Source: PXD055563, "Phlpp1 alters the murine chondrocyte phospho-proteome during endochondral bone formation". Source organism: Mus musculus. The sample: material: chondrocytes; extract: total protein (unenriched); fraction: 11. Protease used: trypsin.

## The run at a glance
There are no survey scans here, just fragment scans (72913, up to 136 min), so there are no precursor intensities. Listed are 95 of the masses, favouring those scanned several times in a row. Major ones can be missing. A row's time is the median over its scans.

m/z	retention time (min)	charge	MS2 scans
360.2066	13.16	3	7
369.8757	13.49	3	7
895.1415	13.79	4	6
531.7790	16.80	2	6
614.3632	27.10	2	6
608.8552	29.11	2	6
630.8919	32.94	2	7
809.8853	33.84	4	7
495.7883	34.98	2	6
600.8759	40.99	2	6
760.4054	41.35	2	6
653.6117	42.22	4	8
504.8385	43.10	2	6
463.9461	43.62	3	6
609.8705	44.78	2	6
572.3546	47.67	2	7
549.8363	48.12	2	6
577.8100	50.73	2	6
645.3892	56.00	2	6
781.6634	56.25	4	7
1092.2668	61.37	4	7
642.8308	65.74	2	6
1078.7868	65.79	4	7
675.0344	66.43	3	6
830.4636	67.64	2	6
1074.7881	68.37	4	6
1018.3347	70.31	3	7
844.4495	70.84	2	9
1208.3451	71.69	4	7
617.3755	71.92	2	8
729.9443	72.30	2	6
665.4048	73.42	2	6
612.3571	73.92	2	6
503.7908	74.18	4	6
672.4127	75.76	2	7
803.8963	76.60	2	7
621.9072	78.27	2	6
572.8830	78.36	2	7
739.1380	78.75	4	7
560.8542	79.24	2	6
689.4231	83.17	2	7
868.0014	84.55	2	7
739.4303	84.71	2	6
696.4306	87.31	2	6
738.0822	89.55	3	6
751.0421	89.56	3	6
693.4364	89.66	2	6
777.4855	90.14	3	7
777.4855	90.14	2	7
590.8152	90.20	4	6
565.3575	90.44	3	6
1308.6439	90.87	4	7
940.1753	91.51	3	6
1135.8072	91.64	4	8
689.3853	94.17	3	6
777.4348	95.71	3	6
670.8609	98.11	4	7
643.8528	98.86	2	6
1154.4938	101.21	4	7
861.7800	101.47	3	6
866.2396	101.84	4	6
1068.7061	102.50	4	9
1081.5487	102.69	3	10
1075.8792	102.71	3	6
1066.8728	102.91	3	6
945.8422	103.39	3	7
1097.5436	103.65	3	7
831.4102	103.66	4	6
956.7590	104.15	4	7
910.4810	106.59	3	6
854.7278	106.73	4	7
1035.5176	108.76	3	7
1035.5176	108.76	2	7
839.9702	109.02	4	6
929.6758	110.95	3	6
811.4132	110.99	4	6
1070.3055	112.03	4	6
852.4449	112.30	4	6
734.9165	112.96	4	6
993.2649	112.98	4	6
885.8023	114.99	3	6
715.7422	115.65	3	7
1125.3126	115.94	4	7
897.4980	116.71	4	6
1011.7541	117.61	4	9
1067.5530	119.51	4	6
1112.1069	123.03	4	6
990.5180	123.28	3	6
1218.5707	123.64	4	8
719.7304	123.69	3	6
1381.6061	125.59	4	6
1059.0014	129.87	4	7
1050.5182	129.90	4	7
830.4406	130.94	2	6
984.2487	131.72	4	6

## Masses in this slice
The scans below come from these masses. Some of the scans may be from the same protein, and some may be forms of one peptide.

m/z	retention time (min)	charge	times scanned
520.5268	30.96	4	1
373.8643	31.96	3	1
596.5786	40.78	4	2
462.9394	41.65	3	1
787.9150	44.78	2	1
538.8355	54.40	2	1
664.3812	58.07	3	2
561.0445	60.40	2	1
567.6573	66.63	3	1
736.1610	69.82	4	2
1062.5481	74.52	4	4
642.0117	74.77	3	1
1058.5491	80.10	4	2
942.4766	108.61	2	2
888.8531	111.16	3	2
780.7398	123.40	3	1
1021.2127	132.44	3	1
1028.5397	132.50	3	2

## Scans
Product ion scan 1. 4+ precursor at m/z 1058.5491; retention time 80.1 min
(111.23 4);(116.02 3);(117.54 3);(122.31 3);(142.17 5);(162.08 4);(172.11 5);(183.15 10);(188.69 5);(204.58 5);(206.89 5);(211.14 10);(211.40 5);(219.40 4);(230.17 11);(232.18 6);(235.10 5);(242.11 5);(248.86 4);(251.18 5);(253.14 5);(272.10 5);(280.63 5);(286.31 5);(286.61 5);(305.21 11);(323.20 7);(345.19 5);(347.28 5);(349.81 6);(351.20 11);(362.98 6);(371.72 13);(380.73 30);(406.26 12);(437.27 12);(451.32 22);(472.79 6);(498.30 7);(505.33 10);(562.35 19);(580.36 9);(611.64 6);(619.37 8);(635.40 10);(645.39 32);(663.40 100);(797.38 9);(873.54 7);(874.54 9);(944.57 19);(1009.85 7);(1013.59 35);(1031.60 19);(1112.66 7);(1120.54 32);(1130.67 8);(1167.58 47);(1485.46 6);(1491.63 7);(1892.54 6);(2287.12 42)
What each peak is: 451.32 [y1] | 580.36 [y2] | 1167.58 [y7] | 2287.12 [y15] | 406.26 [b1] | 505.33 [b2] | 562.35 [b3] | 663.40 [b4] | 873.54 [b6] | 944.57 [b7] | 1031.60 [b8] | 1130.67 [b9] | 645.39 [b4-18] | 1013.59 [b8-18] | 1112.66 [b9-18] | 635.40 [a4] | 183.15 [int(PI-28)] | 211.14 [int(PI)] | 242.11 [int(PGS)] | 305.21 [tag ion]
Matches:
- [TMTpro]-TVGTPIASVPGSTNTGTVPGSEK[TMTpro]DSDPMETEEK[TMTpro]: 90%
Protein: 26S proteasome non-ATPase regulatory subunit 1 (Psmd1, Q3TXS7)

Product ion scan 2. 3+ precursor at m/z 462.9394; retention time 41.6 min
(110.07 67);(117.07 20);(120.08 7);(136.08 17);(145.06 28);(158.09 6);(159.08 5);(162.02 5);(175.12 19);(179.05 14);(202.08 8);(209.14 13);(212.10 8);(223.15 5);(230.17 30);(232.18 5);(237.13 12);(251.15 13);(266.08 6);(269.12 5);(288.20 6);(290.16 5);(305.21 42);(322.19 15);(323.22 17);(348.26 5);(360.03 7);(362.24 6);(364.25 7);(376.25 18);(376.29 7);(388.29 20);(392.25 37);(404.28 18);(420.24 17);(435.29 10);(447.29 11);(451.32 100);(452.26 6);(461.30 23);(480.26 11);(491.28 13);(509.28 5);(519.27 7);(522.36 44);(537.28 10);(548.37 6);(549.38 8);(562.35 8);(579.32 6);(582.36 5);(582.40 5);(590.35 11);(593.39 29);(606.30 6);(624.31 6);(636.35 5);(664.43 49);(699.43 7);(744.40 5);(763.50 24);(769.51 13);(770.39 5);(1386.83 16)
What each peak is: 451.32 [y1] | 522.36 [y2] | 593.39 [y3] | 664.43 [y4] | 763.50 [y5] | 145.06 [b2] | 202.08 [b3] | 624.31 [b7] | 606.30 [b7-18] | 117.07 [a2] | 322.19 [int(ALH)] | 110.07 [immonium H] | 305.21 [tag ion]
Matches:
- SGGTALHVAAAK[TMTpro]: 99%
Protein: Protein phosphatase 1 regulatory subunit 12A (Ppp1r12a, Q9DBR7)

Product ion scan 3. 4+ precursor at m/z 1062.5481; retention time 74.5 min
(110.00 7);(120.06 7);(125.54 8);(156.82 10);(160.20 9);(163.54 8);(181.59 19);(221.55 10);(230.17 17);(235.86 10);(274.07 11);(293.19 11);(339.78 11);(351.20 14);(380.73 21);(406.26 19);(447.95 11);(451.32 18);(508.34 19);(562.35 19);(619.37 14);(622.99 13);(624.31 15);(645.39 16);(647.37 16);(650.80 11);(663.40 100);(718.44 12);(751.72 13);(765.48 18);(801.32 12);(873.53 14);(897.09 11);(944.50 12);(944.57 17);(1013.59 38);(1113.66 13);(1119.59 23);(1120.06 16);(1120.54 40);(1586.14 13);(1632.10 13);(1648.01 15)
Relative to scan 1, this peptide measures about 16.00 Da heavier. The peaks in common include that scan's b1, b3, b4, b6, b7 and y1.
What each peak is: 451.32 [y1] | 406.26 [b1] | 562.35 [b3] | 663.40 [b4] | 873.53 [b6] | 944.57 [b7] | 1119.59 [y7-64] | 645.39 [b4-18] | 1013.59 [b8-18]
Matches:
- [TMTpro]-TVGTPIASVPGSTNTGTVPGSEK[TMTpro]DSDPM[Oxidation]ETEEK[TMTpro]: 60%
Protein: 26S proteasome non-ATPase regulatory subunit 1 (Psmd1, Q3TXS7), if the peptide is right

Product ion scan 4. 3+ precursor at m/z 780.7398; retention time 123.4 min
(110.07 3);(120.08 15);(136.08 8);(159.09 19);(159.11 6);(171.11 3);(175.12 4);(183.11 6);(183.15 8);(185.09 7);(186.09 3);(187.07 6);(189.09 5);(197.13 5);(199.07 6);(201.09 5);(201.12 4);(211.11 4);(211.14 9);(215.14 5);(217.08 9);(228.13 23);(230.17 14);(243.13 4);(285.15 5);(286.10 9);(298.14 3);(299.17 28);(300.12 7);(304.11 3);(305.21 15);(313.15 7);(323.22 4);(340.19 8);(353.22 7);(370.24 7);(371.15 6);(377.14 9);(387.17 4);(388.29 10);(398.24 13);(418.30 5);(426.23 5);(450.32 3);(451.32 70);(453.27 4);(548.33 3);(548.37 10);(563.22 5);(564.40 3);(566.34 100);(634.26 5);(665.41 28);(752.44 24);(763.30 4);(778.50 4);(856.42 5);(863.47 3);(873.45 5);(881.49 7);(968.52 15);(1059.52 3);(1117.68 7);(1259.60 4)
What each peak is: 451.32 [y1] | 566.34 [y2] | 665.41 [y3] | 752.44 [y4] | 881.49 [y5] | 968.52 [y6] | 228.13 [b2] | 299.17 [b3] | 398.24 [b4] | 873.45 [b8] | 1059.52 [b9] | 1259.60 [b11] | 548.33 [y2-18] | 863.47 [y5-18] | 211.11 [b2-17] | 856.42 [b8-17] | 370.24 [a4] | 171.11 [int(AV)] | 183.11 [int(IS-18)] | 186.09 [int(NA)] | 189.09 [int(SE-28)] | 199.07 [int(SE-18)] | 201.09 [int(AE)] | 201.12 [int(IS)] | 215.14 [int(EI-28)] | 217.08 [int(SE)] | 243.13 [int(EI)] | 285.15 [int(NAV)] | 286.10 [int(SES-18)] | 304.11 [int(SES)] | 377.14 [int(NDF)] | 387.17 [int(WAE)] | 563.22 [int(NDFW)] | 120.08 [immonium F] | 159.09 [immonium W] | 305.21 [tag ion]
Matches:
- LNAVVNDFWAEISESVDK[TMTpro]: 99%
Protein: 26S proteasome non-ATPase regulatory subunit 1 (Psmd1, Q3TXS7)

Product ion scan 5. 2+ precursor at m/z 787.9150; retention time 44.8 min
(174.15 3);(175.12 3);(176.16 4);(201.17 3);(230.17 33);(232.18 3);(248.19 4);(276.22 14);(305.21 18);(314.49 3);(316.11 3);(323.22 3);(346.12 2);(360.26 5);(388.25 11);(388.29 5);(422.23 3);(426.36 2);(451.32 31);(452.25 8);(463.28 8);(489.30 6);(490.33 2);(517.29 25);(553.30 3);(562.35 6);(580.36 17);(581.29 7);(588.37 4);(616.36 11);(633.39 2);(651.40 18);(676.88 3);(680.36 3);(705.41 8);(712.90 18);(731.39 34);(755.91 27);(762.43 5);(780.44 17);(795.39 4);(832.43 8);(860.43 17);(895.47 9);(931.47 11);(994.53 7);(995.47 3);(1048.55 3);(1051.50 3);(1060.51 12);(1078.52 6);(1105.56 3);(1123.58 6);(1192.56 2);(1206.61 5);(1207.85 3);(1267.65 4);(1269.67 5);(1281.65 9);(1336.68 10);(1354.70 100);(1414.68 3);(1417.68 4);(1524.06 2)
What each peak is: 451.32 [y1] | 580.36 [y2] | 651.40 [y3] | 780.44 [y4] | 895.47 [y5] | 994.53 [y6] | 1123.58 [y7] | 452.25 [b1] | 581.29 [b2] | 680.36 [b3] | 795.39 [b4] | 995.47 [b6] | 562.35 [y2-18] | 633.39 [y3-18] | 762.43 [y4-18] | 1105.56 [y7-18] | 517.29 [b2-64] | 616.36 [b3-64] | 731.39 [b4-64] | 860.43 [b5-64] | 931.47 [b6-64] | 1060.51 [b7-64] | 553.30 [a2] | 755.91 [p-64^2] | 316.11 [int(DEA)] | 305.21 [tag ion]
Matches:
- [TMTpro]-M[Oxidation]EVDEAEK[TMTpro]: 99%
Protein: 26S proteasome non-ATPase regulatory subunit 1 (Psmd1, Q3TXS7)

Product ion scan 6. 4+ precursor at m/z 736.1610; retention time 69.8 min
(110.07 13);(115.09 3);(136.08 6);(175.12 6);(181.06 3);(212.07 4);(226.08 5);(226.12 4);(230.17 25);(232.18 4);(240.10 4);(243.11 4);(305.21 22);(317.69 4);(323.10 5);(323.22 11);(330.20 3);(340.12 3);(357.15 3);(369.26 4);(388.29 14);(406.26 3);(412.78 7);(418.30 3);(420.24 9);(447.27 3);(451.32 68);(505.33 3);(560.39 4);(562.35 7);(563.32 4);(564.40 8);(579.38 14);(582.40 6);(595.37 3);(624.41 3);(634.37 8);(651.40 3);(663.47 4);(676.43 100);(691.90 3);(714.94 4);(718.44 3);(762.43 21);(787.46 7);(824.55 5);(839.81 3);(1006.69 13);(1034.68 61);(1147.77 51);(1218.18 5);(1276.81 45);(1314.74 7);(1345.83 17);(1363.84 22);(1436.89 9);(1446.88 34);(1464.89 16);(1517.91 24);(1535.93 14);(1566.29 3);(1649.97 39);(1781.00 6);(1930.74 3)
What each peak is: 451.32 [y1] | 579.38 [y2] | 676.43 [y3] | 369.26 [b1^2] | 824.55 [b2] | 412.78 [b2^2] | 1034.68 [b4] | 1147.77 [b5] | 1276.81 [b6] | 1363.84 [b7] | 1464.89 [b8] | 1535.93 [b9] | 1649.97 [b10] | 1781.00 [b11] | 562.35 [y2-17] | 330.20 [y3-17^2] | 787.46 [y4-17] | 1345.83 [b7-18] | 1446.88 [b8-18] | 1517.91 [b9-18] | 1006.69 [a4] | 1436.89 [a8] | 226.12 [int(QP)] | 243.11 [int(NQ)] | 357.15 [int(NNQ)] | 305.21 [tag ion]
Matches:
- [TMTpro]-K[TMTpro]SPLIESTANMENNQPQK[TMTpro]: 99%
Protein: Protein phosphatase 1 regulatory subunit 12A (Ppp1r12a, Q9DBR7)

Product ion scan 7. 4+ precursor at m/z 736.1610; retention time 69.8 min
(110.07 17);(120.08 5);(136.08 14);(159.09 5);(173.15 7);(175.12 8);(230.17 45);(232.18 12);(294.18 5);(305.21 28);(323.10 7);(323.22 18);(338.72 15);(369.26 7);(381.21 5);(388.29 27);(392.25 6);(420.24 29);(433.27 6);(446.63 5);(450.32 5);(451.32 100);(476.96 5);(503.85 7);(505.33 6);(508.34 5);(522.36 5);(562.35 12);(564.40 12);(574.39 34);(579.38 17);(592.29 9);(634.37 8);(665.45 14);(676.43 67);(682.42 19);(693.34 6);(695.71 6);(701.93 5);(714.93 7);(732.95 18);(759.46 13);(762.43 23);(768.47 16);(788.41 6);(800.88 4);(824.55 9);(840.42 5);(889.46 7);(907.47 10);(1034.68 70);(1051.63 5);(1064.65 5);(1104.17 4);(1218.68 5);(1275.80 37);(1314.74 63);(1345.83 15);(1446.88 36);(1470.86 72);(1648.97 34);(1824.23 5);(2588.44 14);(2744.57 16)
Same precursor as scan 6 and at about the same time. Recurring here: scan 6's b1^2, b2, b4, y1, y2 and y3.
What each peak is: 451.32 [y1] | 579.38 [y2] | 676.43 [y3] | 338.72 [y3^2] | 369.26 [b1^2] | 824.55 [b2] | 1034.68 [b4] | 574.39 [b5^2] | 682.42 [b7^2] | 732.95 [b8^2] | 768.47 [b9^2] | 562.35 [y2-17] | 1345.83 [b7-18] | 1446.88 [b8-18] | 759.46 [b9-18^2] | 305.21 [tag ion]
Matches:
- [TMTpro]-K[TMTpro]SPLIESTANMENNQPQK[TMTpro]: 99%
Protein: Protein phosphatase 1 regulatory subunit 12A (Ppp1r12a, Q9DBR7)

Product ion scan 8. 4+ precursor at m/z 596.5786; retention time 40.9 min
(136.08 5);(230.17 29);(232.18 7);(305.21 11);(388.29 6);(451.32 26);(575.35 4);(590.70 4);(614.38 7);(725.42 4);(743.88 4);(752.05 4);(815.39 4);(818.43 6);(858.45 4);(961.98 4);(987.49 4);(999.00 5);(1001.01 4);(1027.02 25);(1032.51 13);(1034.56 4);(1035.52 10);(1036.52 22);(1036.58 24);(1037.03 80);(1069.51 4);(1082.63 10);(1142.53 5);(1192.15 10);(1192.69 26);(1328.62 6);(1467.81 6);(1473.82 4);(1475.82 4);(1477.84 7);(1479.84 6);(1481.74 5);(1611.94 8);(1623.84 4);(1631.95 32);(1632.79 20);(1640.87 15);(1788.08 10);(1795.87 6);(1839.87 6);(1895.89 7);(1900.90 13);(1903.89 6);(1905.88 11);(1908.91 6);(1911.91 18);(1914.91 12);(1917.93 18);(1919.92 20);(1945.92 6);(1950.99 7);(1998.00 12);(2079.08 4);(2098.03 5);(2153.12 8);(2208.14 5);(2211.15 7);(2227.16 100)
What each peak is: 451.32 [y1] | 614.38 [y2] | 858.45 [y4] | 987.49 [y5] | 1082.63 [b4] | 1640.87 [b9] | 1623.84 [b9-17] | 1192.15 [p^2] | 136.08 [immonium Y] | 305.21 [tag ion]
Matches:
- [TMTpro]-K[TMTpro]ESEASREDEYK[TMTpro]: 90%
Protein: Protein phosphatase 1 regulatory subunit 12A (Ppp1r12a, Q9DBR7)

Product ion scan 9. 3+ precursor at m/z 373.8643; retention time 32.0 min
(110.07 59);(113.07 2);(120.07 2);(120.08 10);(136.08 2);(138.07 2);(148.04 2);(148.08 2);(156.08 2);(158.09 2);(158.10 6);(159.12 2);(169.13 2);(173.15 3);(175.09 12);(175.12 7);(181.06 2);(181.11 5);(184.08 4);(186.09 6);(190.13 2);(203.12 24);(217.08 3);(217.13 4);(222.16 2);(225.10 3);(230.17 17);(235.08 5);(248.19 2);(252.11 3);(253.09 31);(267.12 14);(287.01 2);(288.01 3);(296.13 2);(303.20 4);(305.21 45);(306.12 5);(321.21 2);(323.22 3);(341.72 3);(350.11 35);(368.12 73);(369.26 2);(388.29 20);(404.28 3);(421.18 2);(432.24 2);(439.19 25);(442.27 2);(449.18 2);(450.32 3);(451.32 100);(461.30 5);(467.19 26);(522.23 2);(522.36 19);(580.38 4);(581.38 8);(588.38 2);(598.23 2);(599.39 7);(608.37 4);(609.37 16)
What each peak is: 451.32 [y1] | 522.36 [y2] | 253.09 [b2] | 368.12 [b3] | 467.19 [b4] | 598.23 [b5] | 235.08 [b2-18] | 350.11 [b3-18] | 449.18 [b4-18] | 225.10 [a2] | 439.19 [a4] | 110.07 [immonium H] | 305.21 [tag ion]
Matches:
- HDDVMAK[TMTpro]: 98%
Protein: 26S proteasome non-ATPase regulatory subunit 1 (Psmd1, Q3TXS7)

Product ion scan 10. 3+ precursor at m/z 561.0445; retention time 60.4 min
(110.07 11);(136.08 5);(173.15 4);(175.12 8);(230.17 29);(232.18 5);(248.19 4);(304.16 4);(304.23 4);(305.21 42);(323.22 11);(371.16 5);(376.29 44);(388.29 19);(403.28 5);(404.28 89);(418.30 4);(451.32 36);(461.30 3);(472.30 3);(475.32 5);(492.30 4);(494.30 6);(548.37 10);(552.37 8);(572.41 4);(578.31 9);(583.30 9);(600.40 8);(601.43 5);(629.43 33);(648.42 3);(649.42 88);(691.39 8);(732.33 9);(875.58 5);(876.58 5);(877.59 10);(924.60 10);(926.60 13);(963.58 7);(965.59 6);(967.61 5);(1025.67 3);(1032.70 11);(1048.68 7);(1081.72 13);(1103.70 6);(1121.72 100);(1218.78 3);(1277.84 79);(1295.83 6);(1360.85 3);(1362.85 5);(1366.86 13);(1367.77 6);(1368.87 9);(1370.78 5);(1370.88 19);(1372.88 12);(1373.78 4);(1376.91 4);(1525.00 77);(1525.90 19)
What each peak is: 451.32 [y1] | 552.37 [y2] | 649.42 [y3] | 1081.72 [y4] | 1277.84 [y6] | 404.28 [b1] | 600.40 [b3] | 1032.70 [b4] | 376.29 [a1] | 572.41 [a3] | 629.43 [int(PVK[TMTpro])] | 305.21 [tag ion]
Matches:
- [TMTpro]-VPVK[TMTpro]PTK[TMTpro]: 98%
Protein: Unconventional myosin-Va (Myo5a, Q99104)

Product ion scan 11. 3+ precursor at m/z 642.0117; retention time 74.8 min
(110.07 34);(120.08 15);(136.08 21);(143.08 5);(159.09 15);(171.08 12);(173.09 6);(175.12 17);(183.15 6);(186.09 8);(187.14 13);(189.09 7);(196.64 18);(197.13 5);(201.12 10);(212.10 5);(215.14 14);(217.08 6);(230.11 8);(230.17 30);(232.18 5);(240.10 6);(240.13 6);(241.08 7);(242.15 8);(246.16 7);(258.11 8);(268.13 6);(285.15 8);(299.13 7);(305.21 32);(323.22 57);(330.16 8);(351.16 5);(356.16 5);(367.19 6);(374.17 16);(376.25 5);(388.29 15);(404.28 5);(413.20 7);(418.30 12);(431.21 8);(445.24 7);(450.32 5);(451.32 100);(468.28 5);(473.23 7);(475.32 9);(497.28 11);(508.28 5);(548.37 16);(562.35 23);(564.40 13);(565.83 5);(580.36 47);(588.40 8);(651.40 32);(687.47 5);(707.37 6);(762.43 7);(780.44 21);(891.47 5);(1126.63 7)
What each peak is: 451.32 [y1] | 580.36 [y2] | 651.40 [y3] | 780.44 [y4] | 189.09 [b2] | 374.17 [b4] | 473.23 [b5] | 562.35 [y2-18] | 762.43 [y4-18] | 891.47 [y5-17] | 171.08 [b2-18] | 299.13 [b3-18] | 356.16 [b4-18] | 445.24 [a5] | 285.15 [int(QGV)] | 330.16 [int(LTD)] | 431.21 [int(TLTD)] | 305.21 [tag ion]
Matches:
- STQGVTLTDLQEAEK[TMTpro]: 99%
Protein: Protein phosphatase 1 regulatory subunit 12A (Ppp1r12a, Q9DBR7) (or a close relative)

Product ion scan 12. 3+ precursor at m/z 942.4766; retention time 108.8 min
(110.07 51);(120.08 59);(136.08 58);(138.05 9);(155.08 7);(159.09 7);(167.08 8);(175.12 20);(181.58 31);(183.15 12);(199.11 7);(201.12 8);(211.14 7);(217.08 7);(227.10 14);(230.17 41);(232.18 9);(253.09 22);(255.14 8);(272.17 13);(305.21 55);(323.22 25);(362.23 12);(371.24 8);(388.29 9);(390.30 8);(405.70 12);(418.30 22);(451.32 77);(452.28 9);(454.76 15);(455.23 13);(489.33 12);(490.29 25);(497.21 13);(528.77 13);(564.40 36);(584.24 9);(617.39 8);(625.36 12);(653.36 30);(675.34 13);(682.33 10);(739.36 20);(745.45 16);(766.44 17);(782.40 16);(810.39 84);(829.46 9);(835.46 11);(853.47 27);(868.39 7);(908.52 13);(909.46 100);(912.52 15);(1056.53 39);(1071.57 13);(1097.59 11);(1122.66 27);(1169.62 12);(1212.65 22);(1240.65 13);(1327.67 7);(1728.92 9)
What each peak is: 451.32 [y1] | 564.40 [y2] | 452.28 [b1] | 682.33 [b3] | 739.36 [b4] | 810.39 [b5] | 909.46 [b6] | 1056.53 [b7] | 1169.62 [b8] | 1240.65 [b9] | 782.40 [a5] | 1212.65 [a9] | 120.08 [immonium F] | 305.21 [tag ion]
Matches:
- [TMTpro]-FDDGAVFLAAC[Carbamidomethyl]SSGDTDEVLK[TMTpro]: 99%
Protein: Protein phosphatase 1 regulatory subunit 12A (Ppp1r12a, Q9DBR7)

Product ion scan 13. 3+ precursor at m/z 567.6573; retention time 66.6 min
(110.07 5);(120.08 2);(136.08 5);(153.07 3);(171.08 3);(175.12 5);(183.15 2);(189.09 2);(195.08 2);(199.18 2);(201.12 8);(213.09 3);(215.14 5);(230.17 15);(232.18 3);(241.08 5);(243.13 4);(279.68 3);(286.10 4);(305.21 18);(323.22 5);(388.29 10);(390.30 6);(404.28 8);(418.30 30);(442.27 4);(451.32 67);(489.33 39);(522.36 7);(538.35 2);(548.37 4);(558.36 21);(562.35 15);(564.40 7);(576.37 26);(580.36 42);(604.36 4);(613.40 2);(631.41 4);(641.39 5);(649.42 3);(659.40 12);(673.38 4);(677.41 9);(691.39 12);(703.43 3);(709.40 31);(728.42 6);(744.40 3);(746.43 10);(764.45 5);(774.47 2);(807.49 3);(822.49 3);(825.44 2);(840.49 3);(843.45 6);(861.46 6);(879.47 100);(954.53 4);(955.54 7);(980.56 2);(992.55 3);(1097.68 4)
What each peak is: 451.32 [y1] | 580.36 [y2] | 709.40 [y3] | 822.49 [y4] | 418.30 [b1] | 489.33 [b2] | 576.37 [b3] | 677.41 [b4] | 764.45 [b5] | 879.47 [b6] | 992.55 [b7] | 562.35 [y2-18] | 691.39 [y3-18] | 558.36 [b3-18] | 659.40 [b4-18] | 746.43 [b5-18] | 861.46 [b6-18] | 390.30 [a1] | 548.37 [a3] | 649.42 [a4] | 171.08 [int(ST-18)] | 189.09 [int(ST)] | 215.14 [int(IE-28)] | 243.13 [int(IE)] | 305.21 [tag ion]
Matches:
- [TMTpro]-LASTSDIEEK[TMTpro]: 99%
Protein: Protein phosphatase 1 regulatory subunit 12A (Ppp1r12a, Q9DBR7)

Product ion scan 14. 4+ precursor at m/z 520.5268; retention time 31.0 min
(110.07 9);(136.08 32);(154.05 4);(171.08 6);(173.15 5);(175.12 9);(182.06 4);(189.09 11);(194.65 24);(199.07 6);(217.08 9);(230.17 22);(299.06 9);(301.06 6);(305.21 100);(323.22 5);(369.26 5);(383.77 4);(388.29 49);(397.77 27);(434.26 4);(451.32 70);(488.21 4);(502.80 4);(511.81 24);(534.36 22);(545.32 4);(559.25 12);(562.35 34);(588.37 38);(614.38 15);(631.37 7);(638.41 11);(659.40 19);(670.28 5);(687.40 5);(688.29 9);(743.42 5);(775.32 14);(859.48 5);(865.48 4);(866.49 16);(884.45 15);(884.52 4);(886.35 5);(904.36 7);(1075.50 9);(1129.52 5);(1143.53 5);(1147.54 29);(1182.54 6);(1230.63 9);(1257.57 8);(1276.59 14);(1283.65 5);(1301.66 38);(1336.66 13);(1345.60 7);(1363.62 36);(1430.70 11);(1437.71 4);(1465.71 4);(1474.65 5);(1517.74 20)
Compared with scan 8, the neutral mass is about 304.21 Da lighter. Recurring here: that scan's y1 and y2. Shifted by that mass: that scan's b9 to 1336.66.
What each peak is: 451.32 [y1] | 614.38 [y2] | 743.42 [y3] | 1230.63 [y7] | 1301.66 [y8] | 1430.70 [y9] | 1517.74 [y10] | 562.35 [b2] | 1336.66 [b9] | 1465.71 [b10] | 1283.65 [y8-18] | 545.32 [b2-17] | 631.37 [b3-18] | 534.36 [a2] | 1437.71 [a10] | 488.21 [int(SRED)] | 136.08 [immonium Y] | 305.21 [tag ion]
Matches:
- [TMTpro]-KESEASREDEYK[TMTpro]: 70%
- K[TMTpro]ESEASREDEYK[TMTpro]: 20%
Protein: Protein phosphatase 1 regulatory subunit 12A (Ppp1r12a, Q9DBR7)

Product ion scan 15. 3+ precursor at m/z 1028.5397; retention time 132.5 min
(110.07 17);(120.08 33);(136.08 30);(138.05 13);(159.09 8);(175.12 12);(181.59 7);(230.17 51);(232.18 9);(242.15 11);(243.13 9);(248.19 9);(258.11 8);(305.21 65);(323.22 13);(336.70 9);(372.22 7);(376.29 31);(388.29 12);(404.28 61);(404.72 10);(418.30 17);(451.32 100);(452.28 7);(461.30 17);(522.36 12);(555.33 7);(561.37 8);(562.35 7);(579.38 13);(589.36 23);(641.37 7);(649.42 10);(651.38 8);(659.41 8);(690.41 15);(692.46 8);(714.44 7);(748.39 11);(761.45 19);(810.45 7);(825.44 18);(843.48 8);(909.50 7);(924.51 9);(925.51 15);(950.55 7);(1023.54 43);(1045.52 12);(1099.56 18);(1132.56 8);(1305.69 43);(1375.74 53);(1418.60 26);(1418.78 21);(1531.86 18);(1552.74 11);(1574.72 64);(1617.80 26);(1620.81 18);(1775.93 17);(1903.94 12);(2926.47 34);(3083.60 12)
What each peak is: 451.32 [y1] | 579.38 [y2] | 692.46 [y3] | 843.48 [y4] | 1305.69 [y8] | 1418.78 [y9] | 1531.86 [y10] | 1775.93 [y12] | 404.28 [b1] | 461.30 [b2] | 589.36 [b3] | 690.41 [b4] | 761.45 [b5] | 1023.54 [b7] | 1552.74 [b12] | 562.35 [y2-17] | 376.29 [a1] | 561.37 [a3] | 3083.60 [p] | 242.15 [int(LQ)] | 243.13 [int(LE)] | 120.08 [immonium F] | 136.08 [immonium Y] | 305.21 [tag ion]
Matches:
- [TMTpro]-VGQTAFDVADEDILGYLEELQK[TMTpro] and a sodium ion in place of a proton (+21.982 Da), position not fixed by the fragments: 90%
Protein: Protein phosphatase 1 regulatory subunit 12A (Ppp1r12a, Q9DBR7)

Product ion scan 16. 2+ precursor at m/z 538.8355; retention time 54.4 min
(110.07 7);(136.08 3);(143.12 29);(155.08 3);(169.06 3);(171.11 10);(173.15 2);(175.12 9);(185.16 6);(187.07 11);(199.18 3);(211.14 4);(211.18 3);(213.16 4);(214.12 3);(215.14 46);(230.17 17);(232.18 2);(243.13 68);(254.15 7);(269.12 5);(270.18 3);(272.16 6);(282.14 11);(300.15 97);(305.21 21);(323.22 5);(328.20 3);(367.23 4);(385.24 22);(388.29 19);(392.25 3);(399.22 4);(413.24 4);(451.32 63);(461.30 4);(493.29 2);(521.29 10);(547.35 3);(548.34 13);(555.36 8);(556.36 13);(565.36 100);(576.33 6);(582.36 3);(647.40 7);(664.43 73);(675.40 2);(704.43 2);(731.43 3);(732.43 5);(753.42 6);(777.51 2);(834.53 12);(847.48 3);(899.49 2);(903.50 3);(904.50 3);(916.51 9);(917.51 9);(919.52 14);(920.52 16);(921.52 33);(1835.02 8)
What each peak is: 451.32 [y1] | 565.36 [y2] | 664.43 [y3] | 777.51 [y4] | 834.53 [y5] | 243.13 [b2] | 300.15 [b3] | 413.24 [b4] | 547.35 [y2-18] | 548.34 [y2-17] | 647.40 [y3-17] | 282.14 [b3-18] | 215.14 [a2] | 272.16 [a3] | 385.24 [a4] | 143.12 [int(GI-28)] | 169.06 [int(EG-18)] | 171.11 [int(GI)] | 185.16 [int(IV-28)] | 187.07 [int(EG)] | 213.16 [int(IV)] | 214.12 [int(VN)] | 270.18 [int(GIV)] | 399.22 [int(EGIV)] | 305.21 [tag ion]
Matches:
- LEGIVNK[TMTpro]: 98%
Protein: 26S proteasome non-ATPase regulatory subunit 1 (Psmd1, Q3TXS7)

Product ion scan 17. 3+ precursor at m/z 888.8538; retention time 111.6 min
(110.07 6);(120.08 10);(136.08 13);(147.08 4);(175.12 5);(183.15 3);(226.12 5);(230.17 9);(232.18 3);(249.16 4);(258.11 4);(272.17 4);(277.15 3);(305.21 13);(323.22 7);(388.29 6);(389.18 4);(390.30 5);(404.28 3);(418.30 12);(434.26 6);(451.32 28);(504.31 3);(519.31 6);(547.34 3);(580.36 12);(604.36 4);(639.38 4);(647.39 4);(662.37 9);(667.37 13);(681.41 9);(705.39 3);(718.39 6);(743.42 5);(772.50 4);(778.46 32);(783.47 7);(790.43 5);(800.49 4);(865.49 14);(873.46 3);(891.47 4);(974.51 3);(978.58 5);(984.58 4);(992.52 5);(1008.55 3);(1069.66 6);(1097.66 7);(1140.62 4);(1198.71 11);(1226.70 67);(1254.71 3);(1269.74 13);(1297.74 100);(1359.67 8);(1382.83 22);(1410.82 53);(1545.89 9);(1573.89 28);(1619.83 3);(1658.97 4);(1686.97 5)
What each peak is: 451.32 [y1] | 580.36 [y2] | 681.41 [y3] | 778.46 [y4] | 865.49 [y5] | 978.58 [y6] | 1254.71 [y8] | 800.49 [b4] | 984.58 [b6] | 1097.66 [b7] | 1226.70 [b8] | 1297.74 [b9] | 1410.82 [b10] | 1573.89 [b11] | 1686.97 [b12] | 783.47 [b4-17] | 772.50 [a4] | 1069.66 [a7] | 1198.71 [a8] | 1269.74 [a9] | 1382.83 [a10] | 1545.89 [a11] | 1658.97 [a12] | 249.16 [int(IY-28)] | 277.15 [int(IY)] | 136.08 [immonium Y] | 305.21 [tag ion]
Matches:
- [TMTpro]-REPIPSLEAIYLLSPTEK[TMTpro]: 99%
Protein: Syntaxin-binding protein 2 (Stxbp2, Q64324)

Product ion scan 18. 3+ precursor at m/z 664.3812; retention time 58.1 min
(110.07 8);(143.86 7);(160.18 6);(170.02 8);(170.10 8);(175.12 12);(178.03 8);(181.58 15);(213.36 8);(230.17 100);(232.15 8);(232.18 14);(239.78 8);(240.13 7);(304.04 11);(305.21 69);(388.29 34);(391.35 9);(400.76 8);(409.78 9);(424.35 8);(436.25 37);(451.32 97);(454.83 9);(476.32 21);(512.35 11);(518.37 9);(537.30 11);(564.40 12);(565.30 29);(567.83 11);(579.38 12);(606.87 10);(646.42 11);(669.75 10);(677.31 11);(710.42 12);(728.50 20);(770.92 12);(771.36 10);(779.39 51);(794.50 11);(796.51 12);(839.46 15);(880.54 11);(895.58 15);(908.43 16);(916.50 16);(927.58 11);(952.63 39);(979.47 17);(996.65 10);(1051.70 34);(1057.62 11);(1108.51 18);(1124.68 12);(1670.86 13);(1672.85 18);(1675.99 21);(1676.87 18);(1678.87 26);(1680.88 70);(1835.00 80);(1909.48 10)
What each peak is: 451.32 [y1] | 606.87 [y5^2] | 436.25 [b1] | 565.30 [b2] | 779.39 [b4] | 908.43 [b5] | 979.47 [b6] | 1108.51 [b7] | 537.30 [a2] | 305.21 [tag ion]
Matches:
- [TMTpro]-MEVDEAEK[TMTpro]K[TMTpro]: 99%
Protein: 26S proteasome non-ATPase regulatory subunit 1 (Psmd1, Q3TXS7)

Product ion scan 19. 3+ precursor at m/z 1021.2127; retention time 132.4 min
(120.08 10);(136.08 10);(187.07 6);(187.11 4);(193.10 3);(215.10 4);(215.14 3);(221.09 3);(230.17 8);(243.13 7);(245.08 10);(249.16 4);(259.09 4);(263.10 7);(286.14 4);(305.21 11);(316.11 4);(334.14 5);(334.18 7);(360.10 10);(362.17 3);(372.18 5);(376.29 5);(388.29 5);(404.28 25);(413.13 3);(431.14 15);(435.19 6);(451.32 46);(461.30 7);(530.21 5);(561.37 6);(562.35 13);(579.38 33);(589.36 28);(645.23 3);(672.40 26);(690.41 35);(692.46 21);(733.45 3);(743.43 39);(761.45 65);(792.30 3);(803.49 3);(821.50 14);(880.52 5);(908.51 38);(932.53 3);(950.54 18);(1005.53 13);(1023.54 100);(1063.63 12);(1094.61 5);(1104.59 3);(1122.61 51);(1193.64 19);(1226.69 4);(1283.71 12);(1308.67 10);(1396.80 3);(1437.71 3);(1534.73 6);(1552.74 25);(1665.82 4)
Against scan 15, the neutral mass is about 21.98 Da lighter. Shared peaks include that scan's b3, b4, b5, b7, b12, y1, y2 and y3. Shifted by that mass: that scan's y4 to 821.50, y8 to 1283.71, y9 to 1396.80.
What each peak is: 451.32 [y1] | 579.38 [y2] | 692.46 [y3] | 821.50 [y4] | 950.54 [y5] | 1063.63 [y6] | 1226.69 [y7] | 1283.71 [y8] | 1396.80 [y9] | 404.28 [b1] | 461.30 [b2] | 589.36 [b3] | 690.41 [b4] | 761.45 [b5] | 908.51 [b6] | 1023.54 [b7] | 1122.61 [b8] | 1193.64 [b9] | 1308.67 [b10] | 1437.71 [b11] | 1552.74 [b12] | 1665.82 [b13] | 562.35 [y2-17] | 803.49 [y4-18] | 932.53 [y5-18] | 672.40 [b4-18] | 743.43 [b5-18] | 1005.53 [b7-18] | 1104.59 [b8-18] | 1534.73 [b12-18] | 376.29 [a1] | 561.37 [a3] | 733.45 [a5] | 880.52 [a6] | 1094.61 [a8] | 187.07 [int(AD)] | 187.11 [int(DV-28)] | 193.10 [int(GY-28)] | 215.10 [int(DV)] | 215.14 [int(LE-28)] | 221.09 [int(GY)] | 243.13 [int(LE)] | 245.08 [int(DE)] | 259.09 [int(EE)] | 263.10 [int(FD)] | 286.14 [int(DVA)] | 316.11 [int(ADE)] | 334.14 [int(AFD)] | 334.18 [int(LGY)] | 360.10 [int(DED)] | 362.17 [int(FDV)] | 372.18 [int(LEE)] | 431.14 [int(ADED)] | 435.19 [int(TAFD)] | 120.08 [immonium F] | 136.08 [immonium Y] | 305.21 [tag ion]
Matches:
- [TMTpro]-VGQTAFDVADEDILGYLEELQK[TMTpro]: 99%
Protein: Protein phosphatase 1 regulatory subunit 12A (Ppp1r12a, Q9DBR7)

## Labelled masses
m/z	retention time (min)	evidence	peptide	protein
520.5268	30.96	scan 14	[TMTpro]-KESEASREDEYK[TMTpro] (site uncertain)	Ppp1r12a
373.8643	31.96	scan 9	HDDVMAK[TMTpro]	Psmd1
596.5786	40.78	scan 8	[TMTpro]-K[TMTpro]ESEASREDEYK[TMTpro]	Ppp1r12a
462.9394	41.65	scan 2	SGGTALHVAAAK[TMTpro]	Ppp1r12a
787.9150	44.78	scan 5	[TMTpro]-M[Oxidation]EVDEAEK[TMTpro]	Psmd1
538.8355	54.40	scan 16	LEGIVNK[TMTpro]	Psmd1
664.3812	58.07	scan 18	[TMTpro]-MEVDEAEK[TMTpro]K[TMTpro]	Psmd1
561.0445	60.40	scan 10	[TMTpro]-VPVK[TMTpro]PTK[TMTpro]	Myo5a
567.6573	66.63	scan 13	[TMTpro]-LASTSDIEEK[TMTpro]	Ppp1r12a
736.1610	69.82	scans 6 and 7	[TMTpro]-K[TMTpro]SPLIESTANMENNQPQK[TMTpro]	Ppp1r12a
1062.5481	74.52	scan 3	[TMTpro]-TVGTPIASVPGSTNTGTVPGSEK[TMTpro]DSDPM[Oxidation]ETEEK[TMTpro] (uncertain)	Psmd1, if the peptide is right
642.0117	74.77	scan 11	STQGVTLTDLQEAEK[TMTpro]	Ppp1r12a (or a close relative)
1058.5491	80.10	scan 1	[TMTpro]-TVGTPIASVPGSTNTGTVPGSEK[TMTpro]DSDPMETEEK[TMTpro]	Psmd1
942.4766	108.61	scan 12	[TMTpro]-FDDGAVFLAAC[Carbamidomethyl]SSGDTDEVLK[TMTpro]	Ppp1r12a
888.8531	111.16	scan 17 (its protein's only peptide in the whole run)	[TMTpro]-REPIPSLEAIYLLSPTEK[TMTpro]	Stxbp2 (rests on one peptide)
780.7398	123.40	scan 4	LNAVVNDFWAEISESVDK[TMTpro]	Psmd1
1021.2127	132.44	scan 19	[TMTpro]-VGQTAFDVADEDILGYLEELQK[TMTpro]	Ppp1r12a
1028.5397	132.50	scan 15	[TMTpro]-VGQTAFDVADEDILGYLEELQK[TMTpro] with a sodium ion in place of a proton (+21.982 Da); the site is not settled	Ppp1r12a

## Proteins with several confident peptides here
- Scans 1, 4, 5, 9, 16 and 18: 6 peptides of 26S proteasome non-ATPase regulatory subunit 1 (Psmd1, Q3TXS7). These scans cover residues 27-44, 130-136, 270-302, 721-727 and 854-862 of its 953 residues. Scan 3 may belong here too.
- Scans 2, 6, 7, 8, 11, 12, 13, 14, 15 and 19: 7 peptides of Protein phosphatase 1 regulatory subunit 12A (Ppp1r12a, Q9DBR7). These scans cover residues 38-58, 198-209, 264-285, 298-315, 505-514, 693-707 and 742-753 of its 1029 residues. 1 of the peptides could also come from a close relative.